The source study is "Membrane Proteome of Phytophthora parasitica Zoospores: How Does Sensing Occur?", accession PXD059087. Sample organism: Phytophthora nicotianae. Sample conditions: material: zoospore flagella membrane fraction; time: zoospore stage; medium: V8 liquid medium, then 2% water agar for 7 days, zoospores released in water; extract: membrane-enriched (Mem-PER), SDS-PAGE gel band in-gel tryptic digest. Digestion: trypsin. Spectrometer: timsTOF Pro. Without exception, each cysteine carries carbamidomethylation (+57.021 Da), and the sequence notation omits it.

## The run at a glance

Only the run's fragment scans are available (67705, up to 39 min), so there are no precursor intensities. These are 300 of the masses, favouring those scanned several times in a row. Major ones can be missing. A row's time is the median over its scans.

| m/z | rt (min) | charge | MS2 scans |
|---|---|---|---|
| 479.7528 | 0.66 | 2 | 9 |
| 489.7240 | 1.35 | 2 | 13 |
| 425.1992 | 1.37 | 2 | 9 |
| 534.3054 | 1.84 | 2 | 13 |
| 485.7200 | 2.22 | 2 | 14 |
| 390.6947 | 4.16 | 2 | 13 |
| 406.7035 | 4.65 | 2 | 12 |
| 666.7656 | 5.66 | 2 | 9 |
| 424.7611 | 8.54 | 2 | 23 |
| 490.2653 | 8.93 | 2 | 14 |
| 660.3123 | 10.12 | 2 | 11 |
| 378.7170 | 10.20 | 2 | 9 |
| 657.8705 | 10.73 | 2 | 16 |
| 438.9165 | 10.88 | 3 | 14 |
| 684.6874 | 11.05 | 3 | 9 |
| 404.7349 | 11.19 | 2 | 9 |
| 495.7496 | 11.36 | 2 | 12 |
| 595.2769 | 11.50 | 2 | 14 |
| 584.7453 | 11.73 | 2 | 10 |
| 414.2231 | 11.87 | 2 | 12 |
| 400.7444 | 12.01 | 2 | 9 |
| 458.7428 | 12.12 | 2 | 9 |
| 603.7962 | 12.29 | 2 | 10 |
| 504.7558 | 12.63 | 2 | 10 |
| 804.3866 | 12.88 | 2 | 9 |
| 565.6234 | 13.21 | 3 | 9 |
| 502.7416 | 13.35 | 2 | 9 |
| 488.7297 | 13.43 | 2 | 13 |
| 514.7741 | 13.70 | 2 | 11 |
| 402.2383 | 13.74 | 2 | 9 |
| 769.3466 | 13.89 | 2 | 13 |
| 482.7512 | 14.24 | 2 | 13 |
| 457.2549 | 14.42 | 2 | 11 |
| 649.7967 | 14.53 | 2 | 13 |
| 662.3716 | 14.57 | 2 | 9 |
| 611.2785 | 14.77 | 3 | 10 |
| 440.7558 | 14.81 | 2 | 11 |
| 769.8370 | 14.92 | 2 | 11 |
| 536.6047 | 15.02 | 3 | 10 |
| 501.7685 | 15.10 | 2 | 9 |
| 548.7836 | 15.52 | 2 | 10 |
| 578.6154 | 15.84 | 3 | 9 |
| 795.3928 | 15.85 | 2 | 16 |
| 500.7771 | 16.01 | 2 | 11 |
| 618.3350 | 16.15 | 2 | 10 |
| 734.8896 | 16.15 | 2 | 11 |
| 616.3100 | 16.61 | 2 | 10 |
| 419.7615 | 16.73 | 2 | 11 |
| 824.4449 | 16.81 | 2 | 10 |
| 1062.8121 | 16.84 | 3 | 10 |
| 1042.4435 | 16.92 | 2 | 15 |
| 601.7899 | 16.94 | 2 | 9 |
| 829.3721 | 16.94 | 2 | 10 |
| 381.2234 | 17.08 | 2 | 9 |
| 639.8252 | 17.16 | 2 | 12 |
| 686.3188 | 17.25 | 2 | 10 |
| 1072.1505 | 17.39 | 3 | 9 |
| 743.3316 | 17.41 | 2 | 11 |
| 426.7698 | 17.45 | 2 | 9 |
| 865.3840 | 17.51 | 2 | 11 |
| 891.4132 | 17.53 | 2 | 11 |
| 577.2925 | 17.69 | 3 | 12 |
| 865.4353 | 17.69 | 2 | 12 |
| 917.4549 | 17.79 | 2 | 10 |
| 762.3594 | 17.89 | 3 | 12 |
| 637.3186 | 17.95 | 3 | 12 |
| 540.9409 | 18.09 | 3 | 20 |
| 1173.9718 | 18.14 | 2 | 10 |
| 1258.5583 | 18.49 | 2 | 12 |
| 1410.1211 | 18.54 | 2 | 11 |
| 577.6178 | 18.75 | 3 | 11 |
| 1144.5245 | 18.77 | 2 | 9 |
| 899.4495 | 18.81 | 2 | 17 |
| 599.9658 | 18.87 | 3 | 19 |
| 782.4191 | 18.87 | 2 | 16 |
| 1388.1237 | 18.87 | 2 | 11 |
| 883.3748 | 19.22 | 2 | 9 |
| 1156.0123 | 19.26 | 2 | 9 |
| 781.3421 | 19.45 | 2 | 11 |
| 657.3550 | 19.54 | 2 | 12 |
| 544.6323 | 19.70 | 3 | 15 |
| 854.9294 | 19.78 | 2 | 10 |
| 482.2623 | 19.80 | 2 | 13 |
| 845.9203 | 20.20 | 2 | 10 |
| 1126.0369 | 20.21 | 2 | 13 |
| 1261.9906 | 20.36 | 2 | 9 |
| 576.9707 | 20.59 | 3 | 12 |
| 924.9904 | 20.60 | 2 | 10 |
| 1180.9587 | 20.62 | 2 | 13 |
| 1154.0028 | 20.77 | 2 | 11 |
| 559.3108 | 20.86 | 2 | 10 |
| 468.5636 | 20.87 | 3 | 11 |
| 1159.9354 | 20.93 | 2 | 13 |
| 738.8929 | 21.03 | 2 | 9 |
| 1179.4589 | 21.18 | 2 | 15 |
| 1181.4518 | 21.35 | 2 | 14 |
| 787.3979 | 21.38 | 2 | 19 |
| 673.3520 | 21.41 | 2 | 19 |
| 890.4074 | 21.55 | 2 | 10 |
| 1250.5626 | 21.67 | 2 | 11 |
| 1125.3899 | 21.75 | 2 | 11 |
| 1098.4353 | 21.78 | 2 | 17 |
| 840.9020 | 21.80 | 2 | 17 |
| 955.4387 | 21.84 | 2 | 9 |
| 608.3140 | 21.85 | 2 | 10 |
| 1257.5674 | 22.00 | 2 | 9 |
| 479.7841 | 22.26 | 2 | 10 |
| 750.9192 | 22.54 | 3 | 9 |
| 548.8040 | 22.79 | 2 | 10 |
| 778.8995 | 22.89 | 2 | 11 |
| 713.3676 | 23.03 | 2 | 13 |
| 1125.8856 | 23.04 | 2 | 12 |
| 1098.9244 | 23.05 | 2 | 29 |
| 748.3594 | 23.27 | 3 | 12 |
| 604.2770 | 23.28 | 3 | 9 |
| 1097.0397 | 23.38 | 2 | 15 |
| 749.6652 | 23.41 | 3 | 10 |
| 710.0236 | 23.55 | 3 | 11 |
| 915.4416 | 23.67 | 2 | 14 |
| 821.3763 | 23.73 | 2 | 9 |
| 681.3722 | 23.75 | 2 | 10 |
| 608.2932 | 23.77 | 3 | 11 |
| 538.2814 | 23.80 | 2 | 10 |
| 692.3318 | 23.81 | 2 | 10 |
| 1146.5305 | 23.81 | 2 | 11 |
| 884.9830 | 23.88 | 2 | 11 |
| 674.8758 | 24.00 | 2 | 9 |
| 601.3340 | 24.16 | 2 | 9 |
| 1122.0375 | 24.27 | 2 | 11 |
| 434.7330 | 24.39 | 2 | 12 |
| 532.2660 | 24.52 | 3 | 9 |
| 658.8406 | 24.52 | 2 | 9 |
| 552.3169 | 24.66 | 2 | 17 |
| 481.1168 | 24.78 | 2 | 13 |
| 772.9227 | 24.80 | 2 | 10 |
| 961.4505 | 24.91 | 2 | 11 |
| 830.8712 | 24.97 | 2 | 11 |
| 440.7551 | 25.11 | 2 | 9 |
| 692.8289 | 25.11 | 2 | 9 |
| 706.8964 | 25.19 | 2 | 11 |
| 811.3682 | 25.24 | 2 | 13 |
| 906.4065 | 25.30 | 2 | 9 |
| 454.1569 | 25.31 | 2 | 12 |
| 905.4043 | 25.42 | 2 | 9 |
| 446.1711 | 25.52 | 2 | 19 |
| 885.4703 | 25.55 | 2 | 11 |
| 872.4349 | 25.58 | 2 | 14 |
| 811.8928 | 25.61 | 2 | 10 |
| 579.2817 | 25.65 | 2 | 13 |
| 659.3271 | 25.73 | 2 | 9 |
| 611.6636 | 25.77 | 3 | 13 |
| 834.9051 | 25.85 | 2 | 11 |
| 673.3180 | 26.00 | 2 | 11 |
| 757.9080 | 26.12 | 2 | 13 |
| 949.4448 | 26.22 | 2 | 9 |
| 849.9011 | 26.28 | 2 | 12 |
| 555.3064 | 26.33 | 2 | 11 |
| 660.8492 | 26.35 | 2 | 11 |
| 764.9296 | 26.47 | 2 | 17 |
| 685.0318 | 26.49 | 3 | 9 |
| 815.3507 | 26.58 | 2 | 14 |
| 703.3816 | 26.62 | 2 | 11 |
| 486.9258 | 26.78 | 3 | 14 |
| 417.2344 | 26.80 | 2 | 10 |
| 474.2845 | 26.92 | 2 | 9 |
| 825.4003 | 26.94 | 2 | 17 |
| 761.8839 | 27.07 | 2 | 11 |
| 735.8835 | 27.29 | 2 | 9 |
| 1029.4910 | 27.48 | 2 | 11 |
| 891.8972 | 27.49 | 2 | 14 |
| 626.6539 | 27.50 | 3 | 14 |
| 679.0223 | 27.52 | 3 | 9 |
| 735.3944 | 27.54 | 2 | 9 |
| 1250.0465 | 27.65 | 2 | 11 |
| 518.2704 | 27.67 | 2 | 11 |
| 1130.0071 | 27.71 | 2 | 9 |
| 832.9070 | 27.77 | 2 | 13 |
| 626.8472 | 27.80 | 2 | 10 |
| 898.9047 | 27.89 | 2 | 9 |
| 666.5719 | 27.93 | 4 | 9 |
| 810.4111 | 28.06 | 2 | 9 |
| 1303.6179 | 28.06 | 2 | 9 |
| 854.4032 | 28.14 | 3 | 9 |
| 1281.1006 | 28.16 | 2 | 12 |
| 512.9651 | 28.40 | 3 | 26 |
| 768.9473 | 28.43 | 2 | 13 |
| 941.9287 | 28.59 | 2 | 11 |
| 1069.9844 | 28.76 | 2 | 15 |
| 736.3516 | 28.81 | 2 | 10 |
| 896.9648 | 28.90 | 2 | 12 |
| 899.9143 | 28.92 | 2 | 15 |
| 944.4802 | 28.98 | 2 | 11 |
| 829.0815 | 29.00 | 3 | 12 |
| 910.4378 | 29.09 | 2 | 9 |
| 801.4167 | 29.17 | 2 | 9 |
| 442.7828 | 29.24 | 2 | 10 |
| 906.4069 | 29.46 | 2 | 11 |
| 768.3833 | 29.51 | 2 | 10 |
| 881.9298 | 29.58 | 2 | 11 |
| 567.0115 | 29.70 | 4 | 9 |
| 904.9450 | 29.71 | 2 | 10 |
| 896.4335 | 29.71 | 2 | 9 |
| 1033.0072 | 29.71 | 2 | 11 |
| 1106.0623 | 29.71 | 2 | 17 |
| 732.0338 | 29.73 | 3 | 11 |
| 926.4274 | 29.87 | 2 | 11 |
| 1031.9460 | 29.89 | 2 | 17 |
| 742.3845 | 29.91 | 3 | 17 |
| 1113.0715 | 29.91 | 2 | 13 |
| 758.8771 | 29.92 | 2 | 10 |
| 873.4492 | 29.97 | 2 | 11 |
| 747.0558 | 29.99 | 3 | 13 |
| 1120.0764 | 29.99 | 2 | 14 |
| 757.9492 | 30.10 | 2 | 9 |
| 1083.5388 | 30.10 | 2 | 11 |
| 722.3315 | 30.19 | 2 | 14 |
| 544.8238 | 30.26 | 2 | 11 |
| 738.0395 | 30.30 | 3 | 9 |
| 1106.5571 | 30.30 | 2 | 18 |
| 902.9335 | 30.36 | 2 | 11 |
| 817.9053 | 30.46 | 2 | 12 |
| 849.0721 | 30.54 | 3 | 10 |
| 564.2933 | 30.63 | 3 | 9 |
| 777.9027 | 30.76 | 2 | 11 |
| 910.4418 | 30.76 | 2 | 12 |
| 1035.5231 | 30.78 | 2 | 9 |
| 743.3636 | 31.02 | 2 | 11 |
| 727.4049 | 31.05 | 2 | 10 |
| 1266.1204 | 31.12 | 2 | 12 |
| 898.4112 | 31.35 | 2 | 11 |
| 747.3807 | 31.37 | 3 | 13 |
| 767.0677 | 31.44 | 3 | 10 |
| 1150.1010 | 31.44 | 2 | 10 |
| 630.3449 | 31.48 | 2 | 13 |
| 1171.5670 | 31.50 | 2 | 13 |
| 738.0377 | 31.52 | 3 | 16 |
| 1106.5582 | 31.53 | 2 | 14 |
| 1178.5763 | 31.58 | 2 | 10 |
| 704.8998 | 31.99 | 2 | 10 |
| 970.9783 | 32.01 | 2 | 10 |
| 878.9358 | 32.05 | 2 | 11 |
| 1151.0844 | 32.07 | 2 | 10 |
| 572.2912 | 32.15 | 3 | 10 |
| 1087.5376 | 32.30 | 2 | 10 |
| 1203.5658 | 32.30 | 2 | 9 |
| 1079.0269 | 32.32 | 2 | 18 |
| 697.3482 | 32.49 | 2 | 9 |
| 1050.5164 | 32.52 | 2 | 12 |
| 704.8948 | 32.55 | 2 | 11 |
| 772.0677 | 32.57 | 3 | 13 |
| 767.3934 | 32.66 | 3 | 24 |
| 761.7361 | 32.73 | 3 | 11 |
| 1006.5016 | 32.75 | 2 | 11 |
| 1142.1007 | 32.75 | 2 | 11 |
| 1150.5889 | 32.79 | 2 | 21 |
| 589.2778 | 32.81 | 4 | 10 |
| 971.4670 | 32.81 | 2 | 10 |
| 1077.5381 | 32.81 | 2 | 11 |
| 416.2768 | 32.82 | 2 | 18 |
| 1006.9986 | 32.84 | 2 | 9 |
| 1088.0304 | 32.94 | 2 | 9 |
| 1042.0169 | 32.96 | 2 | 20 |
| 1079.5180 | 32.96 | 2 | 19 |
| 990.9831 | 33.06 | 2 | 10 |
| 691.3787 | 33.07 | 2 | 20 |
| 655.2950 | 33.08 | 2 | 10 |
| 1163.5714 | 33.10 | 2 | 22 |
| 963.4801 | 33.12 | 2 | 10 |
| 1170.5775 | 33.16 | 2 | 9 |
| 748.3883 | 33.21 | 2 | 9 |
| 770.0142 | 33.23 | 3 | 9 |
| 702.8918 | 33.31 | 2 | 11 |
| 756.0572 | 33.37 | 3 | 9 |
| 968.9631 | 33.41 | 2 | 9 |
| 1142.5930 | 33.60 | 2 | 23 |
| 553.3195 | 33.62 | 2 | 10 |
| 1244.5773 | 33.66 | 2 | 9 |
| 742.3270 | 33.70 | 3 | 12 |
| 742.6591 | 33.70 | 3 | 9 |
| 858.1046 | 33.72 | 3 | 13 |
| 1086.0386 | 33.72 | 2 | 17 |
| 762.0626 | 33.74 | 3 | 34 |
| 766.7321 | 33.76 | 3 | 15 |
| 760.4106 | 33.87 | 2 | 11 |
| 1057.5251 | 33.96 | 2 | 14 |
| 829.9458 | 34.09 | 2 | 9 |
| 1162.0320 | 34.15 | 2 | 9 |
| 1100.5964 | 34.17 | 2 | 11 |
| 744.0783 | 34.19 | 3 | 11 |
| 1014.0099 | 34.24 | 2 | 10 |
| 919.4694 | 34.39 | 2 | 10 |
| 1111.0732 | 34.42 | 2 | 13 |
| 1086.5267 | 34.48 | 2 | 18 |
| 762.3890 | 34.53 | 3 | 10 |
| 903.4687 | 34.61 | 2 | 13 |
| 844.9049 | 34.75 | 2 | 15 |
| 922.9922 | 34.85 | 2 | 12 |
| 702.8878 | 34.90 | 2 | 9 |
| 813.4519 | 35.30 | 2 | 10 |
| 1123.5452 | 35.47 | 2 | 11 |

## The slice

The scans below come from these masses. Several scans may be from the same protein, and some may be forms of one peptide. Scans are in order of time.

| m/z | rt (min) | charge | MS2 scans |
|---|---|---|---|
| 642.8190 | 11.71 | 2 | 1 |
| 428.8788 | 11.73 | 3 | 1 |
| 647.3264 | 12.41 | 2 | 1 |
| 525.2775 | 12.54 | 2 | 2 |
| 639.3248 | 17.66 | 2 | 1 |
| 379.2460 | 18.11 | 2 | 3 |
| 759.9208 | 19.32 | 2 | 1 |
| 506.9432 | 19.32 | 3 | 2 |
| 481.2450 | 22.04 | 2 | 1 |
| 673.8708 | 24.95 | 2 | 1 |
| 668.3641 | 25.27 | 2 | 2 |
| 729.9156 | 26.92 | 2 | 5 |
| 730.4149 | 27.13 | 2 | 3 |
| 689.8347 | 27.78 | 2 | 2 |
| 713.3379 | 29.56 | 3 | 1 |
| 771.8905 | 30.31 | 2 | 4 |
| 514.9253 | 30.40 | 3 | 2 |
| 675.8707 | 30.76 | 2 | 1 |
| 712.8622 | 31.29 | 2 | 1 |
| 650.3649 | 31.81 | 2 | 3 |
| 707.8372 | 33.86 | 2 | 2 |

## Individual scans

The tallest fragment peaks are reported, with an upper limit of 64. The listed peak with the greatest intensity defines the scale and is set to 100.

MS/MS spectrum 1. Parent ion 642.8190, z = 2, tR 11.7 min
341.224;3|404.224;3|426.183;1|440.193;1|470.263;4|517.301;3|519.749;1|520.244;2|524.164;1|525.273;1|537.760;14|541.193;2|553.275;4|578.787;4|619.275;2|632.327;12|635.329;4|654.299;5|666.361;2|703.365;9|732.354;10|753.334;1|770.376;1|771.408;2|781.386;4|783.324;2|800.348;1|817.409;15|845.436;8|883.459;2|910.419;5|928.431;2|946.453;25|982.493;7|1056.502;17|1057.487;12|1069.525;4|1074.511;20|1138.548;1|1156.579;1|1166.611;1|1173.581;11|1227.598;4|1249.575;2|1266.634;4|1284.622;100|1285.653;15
Annotation:
619.275	y5
732.354	y6
845.436	y7
982.493	y8
1069.525	y9
1156.579	y10
578.787	y10++
1227.598	y11
440.193	b5
553.275	b6
666.361	b7
781.386	b8
910.419	b9
1138.548	y10-H2O
1284.622	p
ID: GASSHLLDEAER [0.99]
From: CCT-beta (L914_03002, W2LS67)

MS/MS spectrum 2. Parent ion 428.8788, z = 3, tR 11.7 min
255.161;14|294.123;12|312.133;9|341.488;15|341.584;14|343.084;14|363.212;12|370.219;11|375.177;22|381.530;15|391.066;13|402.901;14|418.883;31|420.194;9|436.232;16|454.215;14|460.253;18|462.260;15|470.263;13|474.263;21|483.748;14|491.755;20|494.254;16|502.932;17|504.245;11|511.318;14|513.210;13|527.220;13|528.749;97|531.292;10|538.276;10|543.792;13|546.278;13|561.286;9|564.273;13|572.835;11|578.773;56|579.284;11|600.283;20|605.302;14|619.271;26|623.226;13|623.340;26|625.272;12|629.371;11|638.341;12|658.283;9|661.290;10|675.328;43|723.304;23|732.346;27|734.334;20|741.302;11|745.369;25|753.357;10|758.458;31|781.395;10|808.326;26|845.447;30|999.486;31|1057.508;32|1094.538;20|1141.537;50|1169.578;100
The same neutral mass as scan 1, in a different charge state and at about the same time. The peaks in common include scan 1's b8, y5, y6, y7 and y10++.
Annotation:
504.245	y4
619.271	y5
732.346	y6
845.447	y7
491.755	y8++
578.773	y10++
781.395	b8
605.302	y11-H2O++
ID: GASSHLLDEAER [0.90]
From: CCT-beta (L914_03002, W2LS67)

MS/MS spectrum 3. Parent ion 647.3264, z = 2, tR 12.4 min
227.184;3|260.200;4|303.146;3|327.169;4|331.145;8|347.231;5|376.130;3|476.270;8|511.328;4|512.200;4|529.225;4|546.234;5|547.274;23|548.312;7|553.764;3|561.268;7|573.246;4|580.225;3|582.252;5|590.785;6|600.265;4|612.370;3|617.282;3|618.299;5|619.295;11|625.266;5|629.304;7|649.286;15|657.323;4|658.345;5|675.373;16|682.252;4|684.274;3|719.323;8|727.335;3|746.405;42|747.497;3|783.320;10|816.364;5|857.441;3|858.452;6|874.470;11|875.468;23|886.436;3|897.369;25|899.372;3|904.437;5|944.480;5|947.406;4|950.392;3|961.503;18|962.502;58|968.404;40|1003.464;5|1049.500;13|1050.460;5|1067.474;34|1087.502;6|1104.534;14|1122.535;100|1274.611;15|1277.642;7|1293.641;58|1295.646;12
Annotation:
783.320	y7
897.369	y8
968.404	y9
1067.474	y10
590.785	y11++
511.328	b5
612.370	b6
719.323	y7-CH4SO
950.392	y9-H2O
1050.460	y10-NH3
1293.641	p
ID: ILVANTGM(+15.99)DTDK [0.99]
From: CCT-beta (L914_03002, W2LS67)
Probable co-eluting peptide: GLCSQAQAESLK (2+), giving y2 260.200, b3 331.145, y3 347.231, b5 546.234, y6 675.373, y7 746.405, y8 874.470, y9 961.503

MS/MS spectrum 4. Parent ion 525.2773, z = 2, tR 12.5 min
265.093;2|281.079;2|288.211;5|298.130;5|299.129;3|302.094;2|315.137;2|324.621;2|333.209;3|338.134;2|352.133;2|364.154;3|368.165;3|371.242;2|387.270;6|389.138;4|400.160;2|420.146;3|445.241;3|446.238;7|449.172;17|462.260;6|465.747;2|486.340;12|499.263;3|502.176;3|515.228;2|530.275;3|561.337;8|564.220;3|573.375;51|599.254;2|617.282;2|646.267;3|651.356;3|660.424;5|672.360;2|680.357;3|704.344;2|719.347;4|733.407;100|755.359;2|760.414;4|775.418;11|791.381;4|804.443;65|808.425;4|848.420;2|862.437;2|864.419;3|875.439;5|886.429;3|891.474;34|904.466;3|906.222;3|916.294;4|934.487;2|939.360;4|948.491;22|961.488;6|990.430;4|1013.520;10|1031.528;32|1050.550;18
Annotation:
387.270	y3
486.340	y4
573.375	y5
733.407	y6
804.443	y7
891.474	y8
446.238	y8++
948.491	y9
875.439	b9
465.747	y9-H2O++
ID: TGSACSVVLR [0.99]
From: CCT-beta (L914_03002, W2LS67)

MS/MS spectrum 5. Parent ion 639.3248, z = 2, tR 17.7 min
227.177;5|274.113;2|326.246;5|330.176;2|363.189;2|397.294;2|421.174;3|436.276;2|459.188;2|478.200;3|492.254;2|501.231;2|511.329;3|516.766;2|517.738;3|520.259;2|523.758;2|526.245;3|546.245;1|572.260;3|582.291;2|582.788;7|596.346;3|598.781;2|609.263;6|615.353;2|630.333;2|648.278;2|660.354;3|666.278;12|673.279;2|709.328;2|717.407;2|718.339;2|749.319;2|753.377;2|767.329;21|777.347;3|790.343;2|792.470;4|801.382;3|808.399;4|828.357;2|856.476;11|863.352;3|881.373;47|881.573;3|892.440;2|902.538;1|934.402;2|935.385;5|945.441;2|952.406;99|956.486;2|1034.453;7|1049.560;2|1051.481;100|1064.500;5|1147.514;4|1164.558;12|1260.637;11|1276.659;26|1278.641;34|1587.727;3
Compared with scan 3, the neutral mass is about 16.00 Da lighter. Recurring here: scan 3's b5. Moved by the same mass, divided by the ion's charge: scan 3's y7 to 767.329, y8 to 881.373, y9 to 952.406, y10 to 1051.481, y11++ to 582.788.
Annotation:
363.189	y3
609.263	y5
666.278	y6
767.329	y7
881.373	y8
952.406	y9
1051.481	y10
526.245	y10++
1164.558	y11
582.788	y11++
227.177	b2
326.246	b3
511.329	b5
648.278	y6-H2O
749.319	y7-H2O
863.352	y8-H2O
934.402	y9-H2O
935.385	y9-NH3
1034.453	y10-NH3
517.738	y10-NH3++
630.333	p-H2O++
ID: ILVANTGMDTDK [0.99]
From: CCT-beta (L914_03002, W2LS67)

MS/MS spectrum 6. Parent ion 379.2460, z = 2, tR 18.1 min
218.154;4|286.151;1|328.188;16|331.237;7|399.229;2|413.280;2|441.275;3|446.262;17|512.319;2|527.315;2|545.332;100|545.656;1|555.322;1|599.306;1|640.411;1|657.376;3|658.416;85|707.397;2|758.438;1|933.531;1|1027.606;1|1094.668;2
Annotation:
218.154	y2
331.237	y3
446.262	y4
545.332	y5
658.416	y6
527.315	y5-H2O
640.411	y6-H2O
328.188	LVD internal
399.229	VDIA internal
441.275	LVDI internal
ID: VLVDIAK [0.99]
From: CCT-beta (L914_03002, W2LS67)

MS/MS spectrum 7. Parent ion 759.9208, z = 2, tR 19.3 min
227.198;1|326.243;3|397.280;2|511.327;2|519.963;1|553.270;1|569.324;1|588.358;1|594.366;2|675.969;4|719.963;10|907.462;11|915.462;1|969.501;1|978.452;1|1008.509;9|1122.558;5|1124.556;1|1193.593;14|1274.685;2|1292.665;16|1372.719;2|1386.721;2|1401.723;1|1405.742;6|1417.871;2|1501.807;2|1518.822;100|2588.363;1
Relative to scan 5, the neutral mass is about 241.19 Da heavier. Shared peaks include scan 5's b3 and b5. Moved by the same mass: scan 5's y6 to 907.462 (y8 here), y7 to 1008.509 (y9 here), y8 to 1122.558 (y10 here), y9 to 1193.593 (y11 here), y10 to 1292.665 (y12 here).
Annotation:
907.462	y8
1008.509	y9
1122.558	y10
1193.593	y11
1292.665	y12
1405.742	y13
326.243	b3
397.280	b4
511.327	b5
915.462	b9
1372.719	b13
553.270	y10-NH3++
594.366	b6-H2O
1518.822	p
ID: ILVANTGMDTDKIK [0.99]
From: CCT-beta (L914_03002, W2LS67)

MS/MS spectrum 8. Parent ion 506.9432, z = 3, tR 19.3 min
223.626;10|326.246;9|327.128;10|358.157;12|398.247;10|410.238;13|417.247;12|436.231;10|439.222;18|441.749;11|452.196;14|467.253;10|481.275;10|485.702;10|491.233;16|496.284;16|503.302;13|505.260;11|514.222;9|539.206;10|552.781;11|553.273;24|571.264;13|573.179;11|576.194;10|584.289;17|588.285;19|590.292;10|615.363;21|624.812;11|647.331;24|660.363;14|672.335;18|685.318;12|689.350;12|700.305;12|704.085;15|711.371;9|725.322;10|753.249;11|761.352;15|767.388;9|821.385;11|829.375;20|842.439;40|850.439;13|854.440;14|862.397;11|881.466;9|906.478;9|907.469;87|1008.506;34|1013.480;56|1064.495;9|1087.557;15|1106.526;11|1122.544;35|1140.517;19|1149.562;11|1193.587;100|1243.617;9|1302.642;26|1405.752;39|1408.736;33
Same neutral mass as scan 7, in a different charge state and at about the same time. Shared peaks include that scan's b3, y8, y9, y10, y11 and y13.
Annotation:
850.439	y7
907.469	y8
1008.506	y9
1122.544	y10
1193.587	y11
1405.752	y13
326.246	b3
552.781	y10-H2O++
553.273	y10-NH3++
588.285	y11-H2O++
ID: ILVANTGMDTDKIK [0.90]
From: CCT-beta (L914_03002, W2LS67)

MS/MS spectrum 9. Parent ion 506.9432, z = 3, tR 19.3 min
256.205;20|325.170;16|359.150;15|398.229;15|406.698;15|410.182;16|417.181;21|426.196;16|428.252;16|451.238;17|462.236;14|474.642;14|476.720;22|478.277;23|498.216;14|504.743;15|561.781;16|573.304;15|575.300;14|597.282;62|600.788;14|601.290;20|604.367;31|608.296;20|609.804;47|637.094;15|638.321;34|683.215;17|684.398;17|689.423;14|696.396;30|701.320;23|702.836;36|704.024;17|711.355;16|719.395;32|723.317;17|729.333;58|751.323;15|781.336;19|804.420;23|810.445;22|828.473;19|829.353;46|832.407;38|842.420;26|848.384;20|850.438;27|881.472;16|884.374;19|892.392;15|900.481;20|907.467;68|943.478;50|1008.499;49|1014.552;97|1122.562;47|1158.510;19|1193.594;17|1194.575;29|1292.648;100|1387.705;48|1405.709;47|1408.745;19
The same precursor as scan 8 and at about the same time. Shared peaks include that scan's y7, y8, y9, y10 and y11.
Annotation:
604.367	y5
719.395	y6
850.438	y7
907.467	y8
1008.499	y9
1122.562	y10
561.781	y10++
1193.594	y11
1292.648	y12
1405.709	y13
832.407	y7-H2O
638.321	y12-NH3++
1387.705	y13-H2O
ID: ILVANTGMDTDKIK [0.99]
From: CCT-beta (L914_03002, W2LS67)

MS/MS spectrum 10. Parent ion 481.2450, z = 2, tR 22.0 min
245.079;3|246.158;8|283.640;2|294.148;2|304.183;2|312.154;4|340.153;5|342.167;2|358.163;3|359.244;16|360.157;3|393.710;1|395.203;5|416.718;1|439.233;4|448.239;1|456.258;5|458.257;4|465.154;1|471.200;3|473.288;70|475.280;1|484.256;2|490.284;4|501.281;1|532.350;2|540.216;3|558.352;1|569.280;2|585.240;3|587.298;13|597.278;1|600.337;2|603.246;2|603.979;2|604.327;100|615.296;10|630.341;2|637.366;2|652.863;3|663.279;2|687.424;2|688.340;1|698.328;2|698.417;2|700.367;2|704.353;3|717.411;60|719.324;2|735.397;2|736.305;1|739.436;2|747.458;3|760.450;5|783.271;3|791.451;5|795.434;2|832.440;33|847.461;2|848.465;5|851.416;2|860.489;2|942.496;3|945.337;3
Annotation:
246.158	y2
359.244	y3
473.288	y4
604.327	y5
717.411	y6
832.440	y7
416.718	y7++
245.079	b2
358.163	b3
603.246	b5
456.258	y4-NH3
587.298	y5-NH3
340.153	b3-H2O
471.200	b4-H2O
585.240	b5-H2O
698.328	b6-H2O
ID: EDLMNIAR [0.99]
From: CCT-beta (L914_03002, W2LS67)

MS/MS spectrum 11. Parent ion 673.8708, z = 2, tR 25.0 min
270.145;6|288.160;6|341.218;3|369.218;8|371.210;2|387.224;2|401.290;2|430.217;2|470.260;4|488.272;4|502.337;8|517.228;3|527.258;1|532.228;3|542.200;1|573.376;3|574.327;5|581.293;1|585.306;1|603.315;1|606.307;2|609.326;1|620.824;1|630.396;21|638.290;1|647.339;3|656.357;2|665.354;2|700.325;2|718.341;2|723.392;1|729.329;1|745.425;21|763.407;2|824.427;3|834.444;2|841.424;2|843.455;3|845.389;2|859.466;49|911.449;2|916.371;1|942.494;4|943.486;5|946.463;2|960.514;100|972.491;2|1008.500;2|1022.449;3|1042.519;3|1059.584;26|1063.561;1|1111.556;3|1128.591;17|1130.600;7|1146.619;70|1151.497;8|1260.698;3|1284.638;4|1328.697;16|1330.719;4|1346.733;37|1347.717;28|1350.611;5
Annotation:
401.290	y3
502.337	y4
573.376	y5
630.396	y6
745.425	y7
859.466	y8
960.514	y9
1059.584	y10
1146.619	y11
288.160	b3
387.224	b4
488.272	b5
946.463	b10
942.494	y9-H2O
943.486	y9-NH3
1128.591	y11-H2O
270.145	b3-H2O
369.218	b4-H2O
470.260	b5-H2O
700.325	b7-NH3
1042.519	b11-NH3
665.354	p-NH3++
1346.733	p
ID: SISVTNDGATILR [0.99]
From: CCT-beta (L914_03002, W2LS67)

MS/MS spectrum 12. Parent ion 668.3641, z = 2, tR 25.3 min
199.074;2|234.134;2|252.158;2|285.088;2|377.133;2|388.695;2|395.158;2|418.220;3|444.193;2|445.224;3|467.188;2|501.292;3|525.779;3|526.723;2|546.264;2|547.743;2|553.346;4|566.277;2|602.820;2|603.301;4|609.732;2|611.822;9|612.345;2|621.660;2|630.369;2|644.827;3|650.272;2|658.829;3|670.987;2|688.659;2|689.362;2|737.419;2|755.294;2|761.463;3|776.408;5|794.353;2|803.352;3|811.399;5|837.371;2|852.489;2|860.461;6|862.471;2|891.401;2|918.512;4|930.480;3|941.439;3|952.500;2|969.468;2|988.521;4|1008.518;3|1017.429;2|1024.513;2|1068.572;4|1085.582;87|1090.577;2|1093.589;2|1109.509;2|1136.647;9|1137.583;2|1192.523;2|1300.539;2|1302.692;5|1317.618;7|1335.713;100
Annotation:
418.220	y3
860.461	y7
988.521	y8
1085.582	y9
611.822	y10++
918.512	b8
602.820	y10-H2O++
603.301	y10-NH3++
1335.713	p
ID: IHPQTIIDGWR [0.95]
From: CCT-beta (L914_03002, W2LS67)

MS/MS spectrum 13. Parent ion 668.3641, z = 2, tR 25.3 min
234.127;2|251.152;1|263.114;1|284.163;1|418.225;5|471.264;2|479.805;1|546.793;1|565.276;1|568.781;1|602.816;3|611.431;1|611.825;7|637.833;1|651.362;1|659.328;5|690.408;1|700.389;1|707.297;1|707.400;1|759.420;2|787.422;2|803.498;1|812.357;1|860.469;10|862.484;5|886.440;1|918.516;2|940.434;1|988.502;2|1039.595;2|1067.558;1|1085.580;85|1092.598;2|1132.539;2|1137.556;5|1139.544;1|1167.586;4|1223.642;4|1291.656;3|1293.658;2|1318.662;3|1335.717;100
Same precursor as scan 12 and at about the same time. Shared peaks include scan 12's b8, y3, y7, y9 and y10++.
Annotation:
418.225	y3
759.420	y6
860.469	y7
1085.580	y9
611.825	y10++
251.152	b2
918.516	b8
602.816	y10-H2O++
ID: IHPQTIIDGWR [0.99]
From: CCT-beta (L914_03002, W2LS67)

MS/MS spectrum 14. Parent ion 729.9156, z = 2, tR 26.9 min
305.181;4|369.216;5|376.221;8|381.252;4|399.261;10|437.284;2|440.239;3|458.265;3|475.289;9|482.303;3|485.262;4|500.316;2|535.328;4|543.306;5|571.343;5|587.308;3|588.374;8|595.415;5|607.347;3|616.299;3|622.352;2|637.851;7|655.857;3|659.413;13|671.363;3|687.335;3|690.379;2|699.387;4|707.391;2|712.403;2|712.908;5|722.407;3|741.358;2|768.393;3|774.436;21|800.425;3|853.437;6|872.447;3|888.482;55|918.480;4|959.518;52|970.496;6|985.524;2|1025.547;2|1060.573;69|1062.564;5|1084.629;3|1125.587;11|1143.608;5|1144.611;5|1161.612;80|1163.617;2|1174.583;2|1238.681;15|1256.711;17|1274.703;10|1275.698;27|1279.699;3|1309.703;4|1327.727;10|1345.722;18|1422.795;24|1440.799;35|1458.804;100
Annotation:
305.181	y3
376.221	y4
475.289	y5
588.374	y6
659.413	y7
774.436	y8
888.482	y9
959.518	y10
1060.573	y11
1161.612	y12
1274.703	y13
637.851	y13++
1345.722	y14
399.261	b4
500.316	b5
571.343	b6
800.425	b8
458.265	y5-NH3
1143.608	y12-H2O
1327.727	y14-H2O
381.252	b4-H2O
482.303	b5-H2O
853.437	b9-H2O
1144.611	y12-H2O M+1
ID: IALTTANDALVASAK [0.99]
From: CCT-beta (L914_03002, W2LS67)

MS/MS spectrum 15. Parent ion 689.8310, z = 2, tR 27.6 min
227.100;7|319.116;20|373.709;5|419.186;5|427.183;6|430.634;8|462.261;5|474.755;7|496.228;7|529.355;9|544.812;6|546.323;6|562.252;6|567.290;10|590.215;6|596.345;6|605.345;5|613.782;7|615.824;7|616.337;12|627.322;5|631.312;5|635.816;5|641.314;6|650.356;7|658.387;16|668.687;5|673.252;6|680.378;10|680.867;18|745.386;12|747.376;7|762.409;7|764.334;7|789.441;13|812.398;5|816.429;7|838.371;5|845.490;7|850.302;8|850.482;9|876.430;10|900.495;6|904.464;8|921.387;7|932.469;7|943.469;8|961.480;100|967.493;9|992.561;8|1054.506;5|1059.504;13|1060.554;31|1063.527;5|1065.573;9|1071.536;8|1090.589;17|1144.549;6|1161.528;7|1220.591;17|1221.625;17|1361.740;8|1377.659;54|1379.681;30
Annotation:
529.355	y5
658.387	y6
789.441	y7
904.464	y8
961.480	y9
1060.554	y10
1220.591	y11
590.215	b6
850.302	b8
943.469	y9-H2O
ID: TGCVGDMEALGIR [0.99]
From: CCT-beta (L914_03002, W2LS67)

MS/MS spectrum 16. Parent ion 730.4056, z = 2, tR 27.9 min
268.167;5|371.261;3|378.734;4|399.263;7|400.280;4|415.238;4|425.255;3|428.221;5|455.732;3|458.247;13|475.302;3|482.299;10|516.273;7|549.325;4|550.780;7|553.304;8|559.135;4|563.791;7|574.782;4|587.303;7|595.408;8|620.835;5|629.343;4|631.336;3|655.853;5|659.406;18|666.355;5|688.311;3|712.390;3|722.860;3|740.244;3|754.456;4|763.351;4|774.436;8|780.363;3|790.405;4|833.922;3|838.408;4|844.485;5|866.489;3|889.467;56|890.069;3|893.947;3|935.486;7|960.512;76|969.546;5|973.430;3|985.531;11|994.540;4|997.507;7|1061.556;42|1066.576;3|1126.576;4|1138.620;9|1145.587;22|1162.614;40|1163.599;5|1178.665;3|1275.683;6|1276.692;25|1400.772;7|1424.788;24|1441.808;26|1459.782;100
Compared with scan 14, the neutral mass is about 0.98 Da heavier. The peaks in common include scan 14's b4, y7 and y8. Shifted by that mass: scan 14's y9 to 889.467, y10 to 960.512, y11 to 1061.556, y12 to 1162.614, y13 to 1275.683.
Annotation:
659.406	y7
774.436	y8
889.467	y9
960.512	y10
1061.556	y11
1162.614	y12
1275.683	y13
399.263	b4
985.531	b10
1145.587	y12-NH3
629.343	y13-H2O++
482.299	b5-H2O
1066.576	b11-H2O
1138.620	b12-NH3
ID: IALTTAN(+0.98)DALVASAK [0.99]
From: CCT-beta (L914_03002, W2LS67)

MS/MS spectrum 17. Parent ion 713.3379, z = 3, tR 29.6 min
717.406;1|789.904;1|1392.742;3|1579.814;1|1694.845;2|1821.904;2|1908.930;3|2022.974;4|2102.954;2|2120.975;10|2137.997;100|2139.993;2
Annotation:
717.406	y6
1392.742	y11
789.904	y13++
1821.904	y15
1908.930	y16
2022.974	y17
2137.997	p
ID: DNSQDADKFREDLMNIAR [0.90]
From: CCT-beta (L914_03002, W2LS67)

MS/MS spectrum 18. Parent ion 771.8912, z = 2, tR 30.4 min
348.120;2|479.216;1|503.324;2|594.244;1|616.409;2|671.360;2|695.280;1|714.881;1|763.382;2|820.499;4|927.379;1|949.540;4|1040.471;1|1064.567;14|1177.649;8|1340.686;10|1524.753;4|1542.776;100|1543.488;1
Annotation:
503.324	y4
616.409	y5
820.499	y7
949.540	y8
1064.567	y9
1177.649	y10
479.216	b4
594.244	b5
927.379	b8
1040.471	b9
348.120	b3-H2O
763.382	p-NH3++
1542.776	p
ID: DSYLDEGFILDKK [0.90]; or DSYLDEGFLLDKK [0.05]
From: CCT-beta (L914_03002, W2LS67)

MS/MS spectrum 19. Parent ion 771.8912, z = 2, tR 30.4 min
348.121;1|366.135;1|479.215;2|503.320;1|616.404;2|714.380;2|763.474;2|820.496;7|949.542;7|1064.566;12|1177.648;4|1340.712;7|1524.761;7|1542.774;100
Same precursor as scan 18 and at about the same time. The peaks in common include scan 18's b4, y4, y5, y7, y8, y9 and y10.
Annotation:
503.320	y4
616.404	y5
763.474	y6
820.496	y7
949.542	y8
1064.566	y9
1177.648	y10
1340.712	y11
714.380	y12++
366.135	b3
479.215	b4
348.121	b3-H2O
1542.774	p
ID: DSYLDEGFILDKK [0.90]; or DSYLDEGFLLDKK [0.05]
From: CCT-beta (L914_03002, W2LS67)

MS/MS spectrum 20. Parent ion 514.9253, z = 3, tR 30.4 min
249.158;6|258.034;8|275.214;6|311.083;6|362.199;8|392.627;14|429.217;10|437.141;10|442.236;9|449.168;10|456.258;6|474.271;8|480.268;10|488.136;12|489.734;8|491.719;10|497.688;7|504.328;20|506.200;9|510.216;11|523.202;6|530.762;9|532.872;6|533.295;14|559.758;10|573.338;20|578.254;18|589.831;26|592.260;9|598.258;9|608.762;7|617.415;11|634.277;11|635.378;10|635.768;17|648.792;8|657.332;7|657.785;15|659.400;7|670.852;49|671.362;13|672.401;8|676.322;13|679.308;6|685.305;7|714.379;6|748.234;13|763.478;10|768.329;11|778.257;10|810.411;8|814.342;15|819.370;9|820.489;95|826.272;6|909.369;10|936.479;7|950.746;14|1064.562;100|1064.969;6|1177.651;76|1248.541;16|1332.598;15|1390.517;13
Same neutral mass as scan 18, at another charge and at about the same time. Recurring here: that scan's y7, y9 and y10.
Annotation:
763.478	y6
820.489	y7
1064.562	y9
1177.651	y10
670.852	y11++
714.379	y12++
909.369	b8-H2O
449.168	DEGF internal
ID: DSYLDEGFILDKK [0.80]; or DSYLDEGFLLDKK [0.05]
From: CCT-beta (L914_03002, W2LS67)

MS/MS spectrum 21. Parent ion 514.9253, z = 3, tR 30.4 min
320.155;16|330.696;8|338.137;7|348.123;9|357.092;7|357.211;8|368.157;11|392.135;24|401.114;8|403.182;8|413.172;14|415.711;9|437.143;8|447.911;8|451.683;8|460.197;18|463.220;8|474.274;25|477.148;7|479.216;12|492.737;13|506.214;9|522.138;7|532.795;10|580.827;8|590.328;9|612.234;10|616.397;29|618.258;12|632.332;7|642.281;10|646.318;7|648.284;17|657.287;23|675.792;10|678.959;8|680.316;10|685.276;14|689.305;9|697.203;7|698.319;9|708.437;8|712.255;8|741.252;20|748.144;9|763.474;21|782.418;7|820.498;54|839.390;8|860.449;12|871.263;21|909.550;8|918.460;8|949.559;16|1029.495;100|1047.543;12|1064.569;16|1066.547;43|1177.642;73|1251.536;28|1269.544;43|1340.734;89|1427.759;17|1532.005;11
The same neutral mass as scan 18, at another charge and at about the same time. The peaks in common include that scan's b4, y5, y7, y8, y9 and y10.
Annotation:
616.397	y5
763.474	y6
820.498	y7
949.559	y8
1064.569	y9
532.795	y9++
1177.642	y10
1340.734	y11
1427.759	y12
479.216	b4
1047.543	y9-NH3
580.827	y10-NH3++
348.123	b3-H2O
338.137	a3
ID: DSYLDEGFILDKK [0.80]; or DSYLDEGFLLDKK [0.05]
From: CCT-beta (L914_03002, W2LS67)

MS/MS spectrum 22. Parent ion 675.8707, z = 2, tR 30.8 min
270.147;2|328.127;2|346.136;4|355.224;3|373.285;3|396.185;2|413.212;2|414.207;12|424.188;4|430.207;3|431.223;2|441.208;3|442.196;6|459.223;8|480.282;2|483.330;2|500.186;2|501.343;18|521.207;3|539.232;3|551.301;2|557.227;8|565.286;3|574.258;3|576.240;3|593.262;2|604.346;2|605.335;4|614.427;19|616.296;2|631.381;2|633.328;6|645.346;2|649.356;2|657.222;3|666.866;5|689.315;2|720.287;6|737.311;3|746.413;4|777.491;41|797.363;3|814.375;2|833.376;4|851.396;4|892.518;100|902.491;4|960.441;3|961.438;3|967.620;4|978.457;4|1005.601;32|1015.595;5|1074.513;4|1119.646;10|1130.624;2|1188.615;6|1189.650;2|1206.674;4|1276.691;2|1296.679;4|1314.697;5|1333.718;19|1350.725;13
Annotation:
373.285	y3
501.343	y4
614.427	y5
777.491	y6
892.518	y7
1005.601	y8
1119.646	y9
1206.674	y10
346.136	b4
459.223	b5
574.258	b6
737.311	b7
978.457	b9
483.330	y4-H2O
1189.650	y10-NH3
1276.691	y11-NH3
328.127	b4-H2O
441.208	b5-H2O
442.196	b5-NH3
557.227	b6-NH3
720.287	b7-NH3
833.376	b8-NH3
960.441	b9-H2O
961.438	b9-NH3
1074.513	b10-NH3
666.866	p-H2O++
1350.725	p
ID: GSSNLDYIQIIK [0.99]
From: CCT-beta (L914_03002, W2LS67)

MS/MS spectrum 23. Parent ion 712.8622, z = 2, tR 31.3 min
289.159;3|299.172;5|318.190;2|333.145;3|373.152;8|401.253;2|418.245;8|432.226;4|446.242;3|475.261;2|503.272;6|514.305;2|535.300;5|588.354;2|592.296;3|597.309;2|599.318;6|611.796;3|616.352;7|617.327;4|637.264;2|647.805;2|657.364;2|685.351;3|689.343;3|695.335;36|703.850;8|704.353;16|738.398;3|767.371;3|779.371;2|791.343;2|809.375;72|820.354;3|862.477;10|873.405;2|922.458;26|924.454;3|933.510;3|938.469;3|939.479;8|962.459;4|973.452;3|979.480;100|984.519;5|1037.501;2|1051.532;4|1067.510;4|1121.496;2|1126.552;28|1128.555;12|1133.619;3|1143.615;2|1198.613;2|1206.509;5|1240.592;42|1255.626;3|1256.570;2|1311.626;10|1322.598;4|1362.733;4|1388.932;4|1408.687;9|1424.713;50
Annotation:
289.159	y2
535.300	y4
695.335	y5
809.375	y6
922.458	y7
979.480	y8
1126.552	y9
1240.592	y10
1311.626	y11
299.172	b3
446.242	b4
616.352	b6
1037.501	b9
962.459	y8-NH3
647.805	y11-NH3++
599.318	b6-NH3
873.405	b8-NH3
418.245	a4
588.354	a6
703.850	p-H2O++
704.353	p-NH3++
1424.713	p
432.226	NFGI internal
ID: IANFGINCFVNR [0.99]
From: CCT-beta (L914_03002, W2LS67)

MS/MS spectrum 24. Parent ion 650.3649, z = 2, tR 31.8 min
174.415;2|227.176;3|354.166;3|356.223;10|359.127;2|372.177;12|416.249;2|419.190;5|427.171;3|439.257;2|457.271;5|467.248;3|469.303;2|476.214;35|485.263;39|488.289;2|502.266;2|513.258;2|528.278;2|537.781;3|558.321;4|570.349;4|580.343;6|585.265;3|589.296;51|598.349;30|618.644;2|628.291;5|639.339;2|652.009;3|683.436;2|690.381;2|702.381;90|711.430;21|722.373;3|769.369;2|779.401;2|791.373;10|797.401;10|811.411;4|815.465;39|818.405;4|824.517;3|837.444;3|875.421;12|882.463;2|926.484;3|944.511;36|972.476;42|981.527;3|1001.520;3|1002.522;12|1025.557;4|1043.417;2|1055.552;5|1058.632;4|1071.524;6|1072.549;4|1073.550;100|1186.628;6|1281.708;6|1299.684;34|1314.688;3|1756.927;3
Annotation:
419.190	y3
476.214	y4
589.296	y5
702.381	y6
815.465	y7
944.511	y8
1073.550	y9
1186.628	y10
227.176	b2
356.223	b3
485.263	b4
598.349	b5
711.430	b6
824.517	b7
528.278	y9-H2O++
467.248	b4-H2O
457.271	a4
570.349	a5
683.436	a6
354.166	IEE-H2O internal
372.177	IEE internal
469.303	EIII internal
ID: LIEEIIIGEDR [0.99]
From: CCT-beta (L914_03002, W2LS67)

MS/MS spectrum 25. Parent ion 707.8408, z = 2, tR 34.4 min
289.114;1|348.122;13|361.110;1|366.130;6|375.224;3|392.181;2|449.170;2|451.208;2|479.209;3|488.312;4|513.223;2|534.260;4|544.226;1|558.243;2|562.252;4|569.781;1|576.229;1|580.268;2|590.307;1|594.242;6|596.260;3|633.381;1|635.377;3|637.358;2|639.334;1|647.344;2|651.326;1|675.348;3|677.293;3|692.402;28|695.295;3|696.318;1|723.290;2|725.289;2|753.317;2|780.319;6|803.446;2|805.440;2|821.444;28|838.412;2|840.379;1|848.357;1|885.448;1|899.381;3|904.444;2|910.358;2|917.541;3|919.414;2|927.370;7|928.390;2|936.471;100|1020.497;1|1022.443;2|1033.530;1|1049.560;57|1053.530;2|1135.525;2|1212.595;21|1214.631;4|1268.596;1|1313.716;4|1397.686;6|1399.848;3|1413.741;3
Against scan 18, the neutral mass is about 128.10 Da lighter. The peaks in common include scan 18's b4, b5 and b8. Shifted by that mass: that scan's y4 to 375.224 (y3 here), y5 to 488.312 (y4 here), y7 to 692.402 (y6 here), y8 to 821.444 (y7 here), y9 to 936.471 (y8 here).
Annotation:
375.224	y3
488.312	y4
635.377	y5
692.402	y6
821.444	y7
936.471	y8
1049.560	y9
1212.595	y10
366.130	b3
479.209	b4
594.242	b5
723.290	b6
780.319	b7
927.370	b8
348.122	b3-H2O
576.229	b5-H2O
1022.443	b9-H2O
1135.525	b10-H2O
695.295	a6
899.381	a8
392.181	YLD internal
449.170	DEGF internal
ID: DSYLDEGFILDK [0.90]; or DSYLDEGFLLDK [0.05]
From: CCT-beta (L914_03002, W2LS67)

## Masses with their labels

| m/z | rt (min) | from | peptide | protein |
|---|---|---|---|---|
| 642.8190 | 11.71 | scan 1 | GASSHLLDEAER | CCT-beta (W2LS67) |
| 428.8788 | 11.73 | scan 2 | GASSHLLDEAER | CCT-beta (W2LS67) |
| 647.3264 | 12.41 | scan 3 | ILVANTGM(+15.99)DTDK | CCT-beta (W2LS67) |
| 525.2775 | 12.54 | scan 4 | TGSACSVVLR | CCT-beta (W2LS67) |
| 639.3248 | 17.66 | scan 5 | ILVANTGMDTDK | CCT-beta (W2LS67) |
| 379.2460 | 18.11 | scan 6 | VLVDIAK | CCT-beta (W2LS67) |
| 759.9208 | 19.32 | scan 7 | ILVANTGMDTDKIK | CCT-beta (W2LS67) |
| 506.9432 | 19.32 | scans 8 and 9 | ILVANTGMDTDKIK | CCT-beta (W2LS67) |
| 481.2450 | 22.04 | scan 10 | EDLMNIAR | CCT-beta (W2LS67) |
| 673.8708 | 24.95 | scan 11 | SISVTNDGATILR | CCT-beta (W2LS67) |
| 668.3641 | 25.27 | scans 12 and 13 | IHPQTIIDGWR | CCT-beta (W2LS67) |
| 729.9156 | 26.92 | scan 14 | IALTTANDALVASAK | CCT-beta (W2LS67) |
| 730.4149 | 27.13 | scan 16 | IALTTAN(+0.98)DALVASAK | CCT-beta (W2LS67) |
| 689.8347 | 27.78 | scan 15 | TGCVGDMEALGIR | CCT-beta (W2LS67) |
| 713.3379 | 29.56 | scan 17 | DNSQDADKFREDLMNIAR | CCT-beta (W2LS67) |
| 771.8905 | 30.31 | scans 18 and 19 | DSYLDEGFILDKK | CCT-beta (W2LS67) |
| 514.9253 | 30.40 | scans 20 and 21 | DSYLDEGFILDKK (I or L uncertain) | CCT-beta (W2LS67) |
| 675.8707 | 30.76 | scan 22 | GSSNLDYIQIIK | CCT-beta (W2LS67) |
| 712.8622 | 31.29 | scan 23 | IANFGINCFVNR | CCT-beta (W2LS67) |
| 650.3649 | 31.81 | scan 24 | LIEEIIIGEDR | CCT-beta (W2LS67) |
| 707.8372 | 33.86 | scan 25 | DSYLDEGFILDK | CCT-beta (W2LS67) |

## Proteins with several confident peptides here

- Scans 1, 2, 3, 4, 5, 6, 7, 8, 9, 10, 11, 12, 13, 14, 15, 16, 17, 18, 19, 20, 21, 22, 23, 24 and 25: 16 peptides of CCT-beta (L914_03002, W2LS67). These scans cover residues 73-85, 96-102, 134-177, 205-216, 224-236, 250-263, 295-306, 361-371, 380-401 and 495-507 of its 544 residues.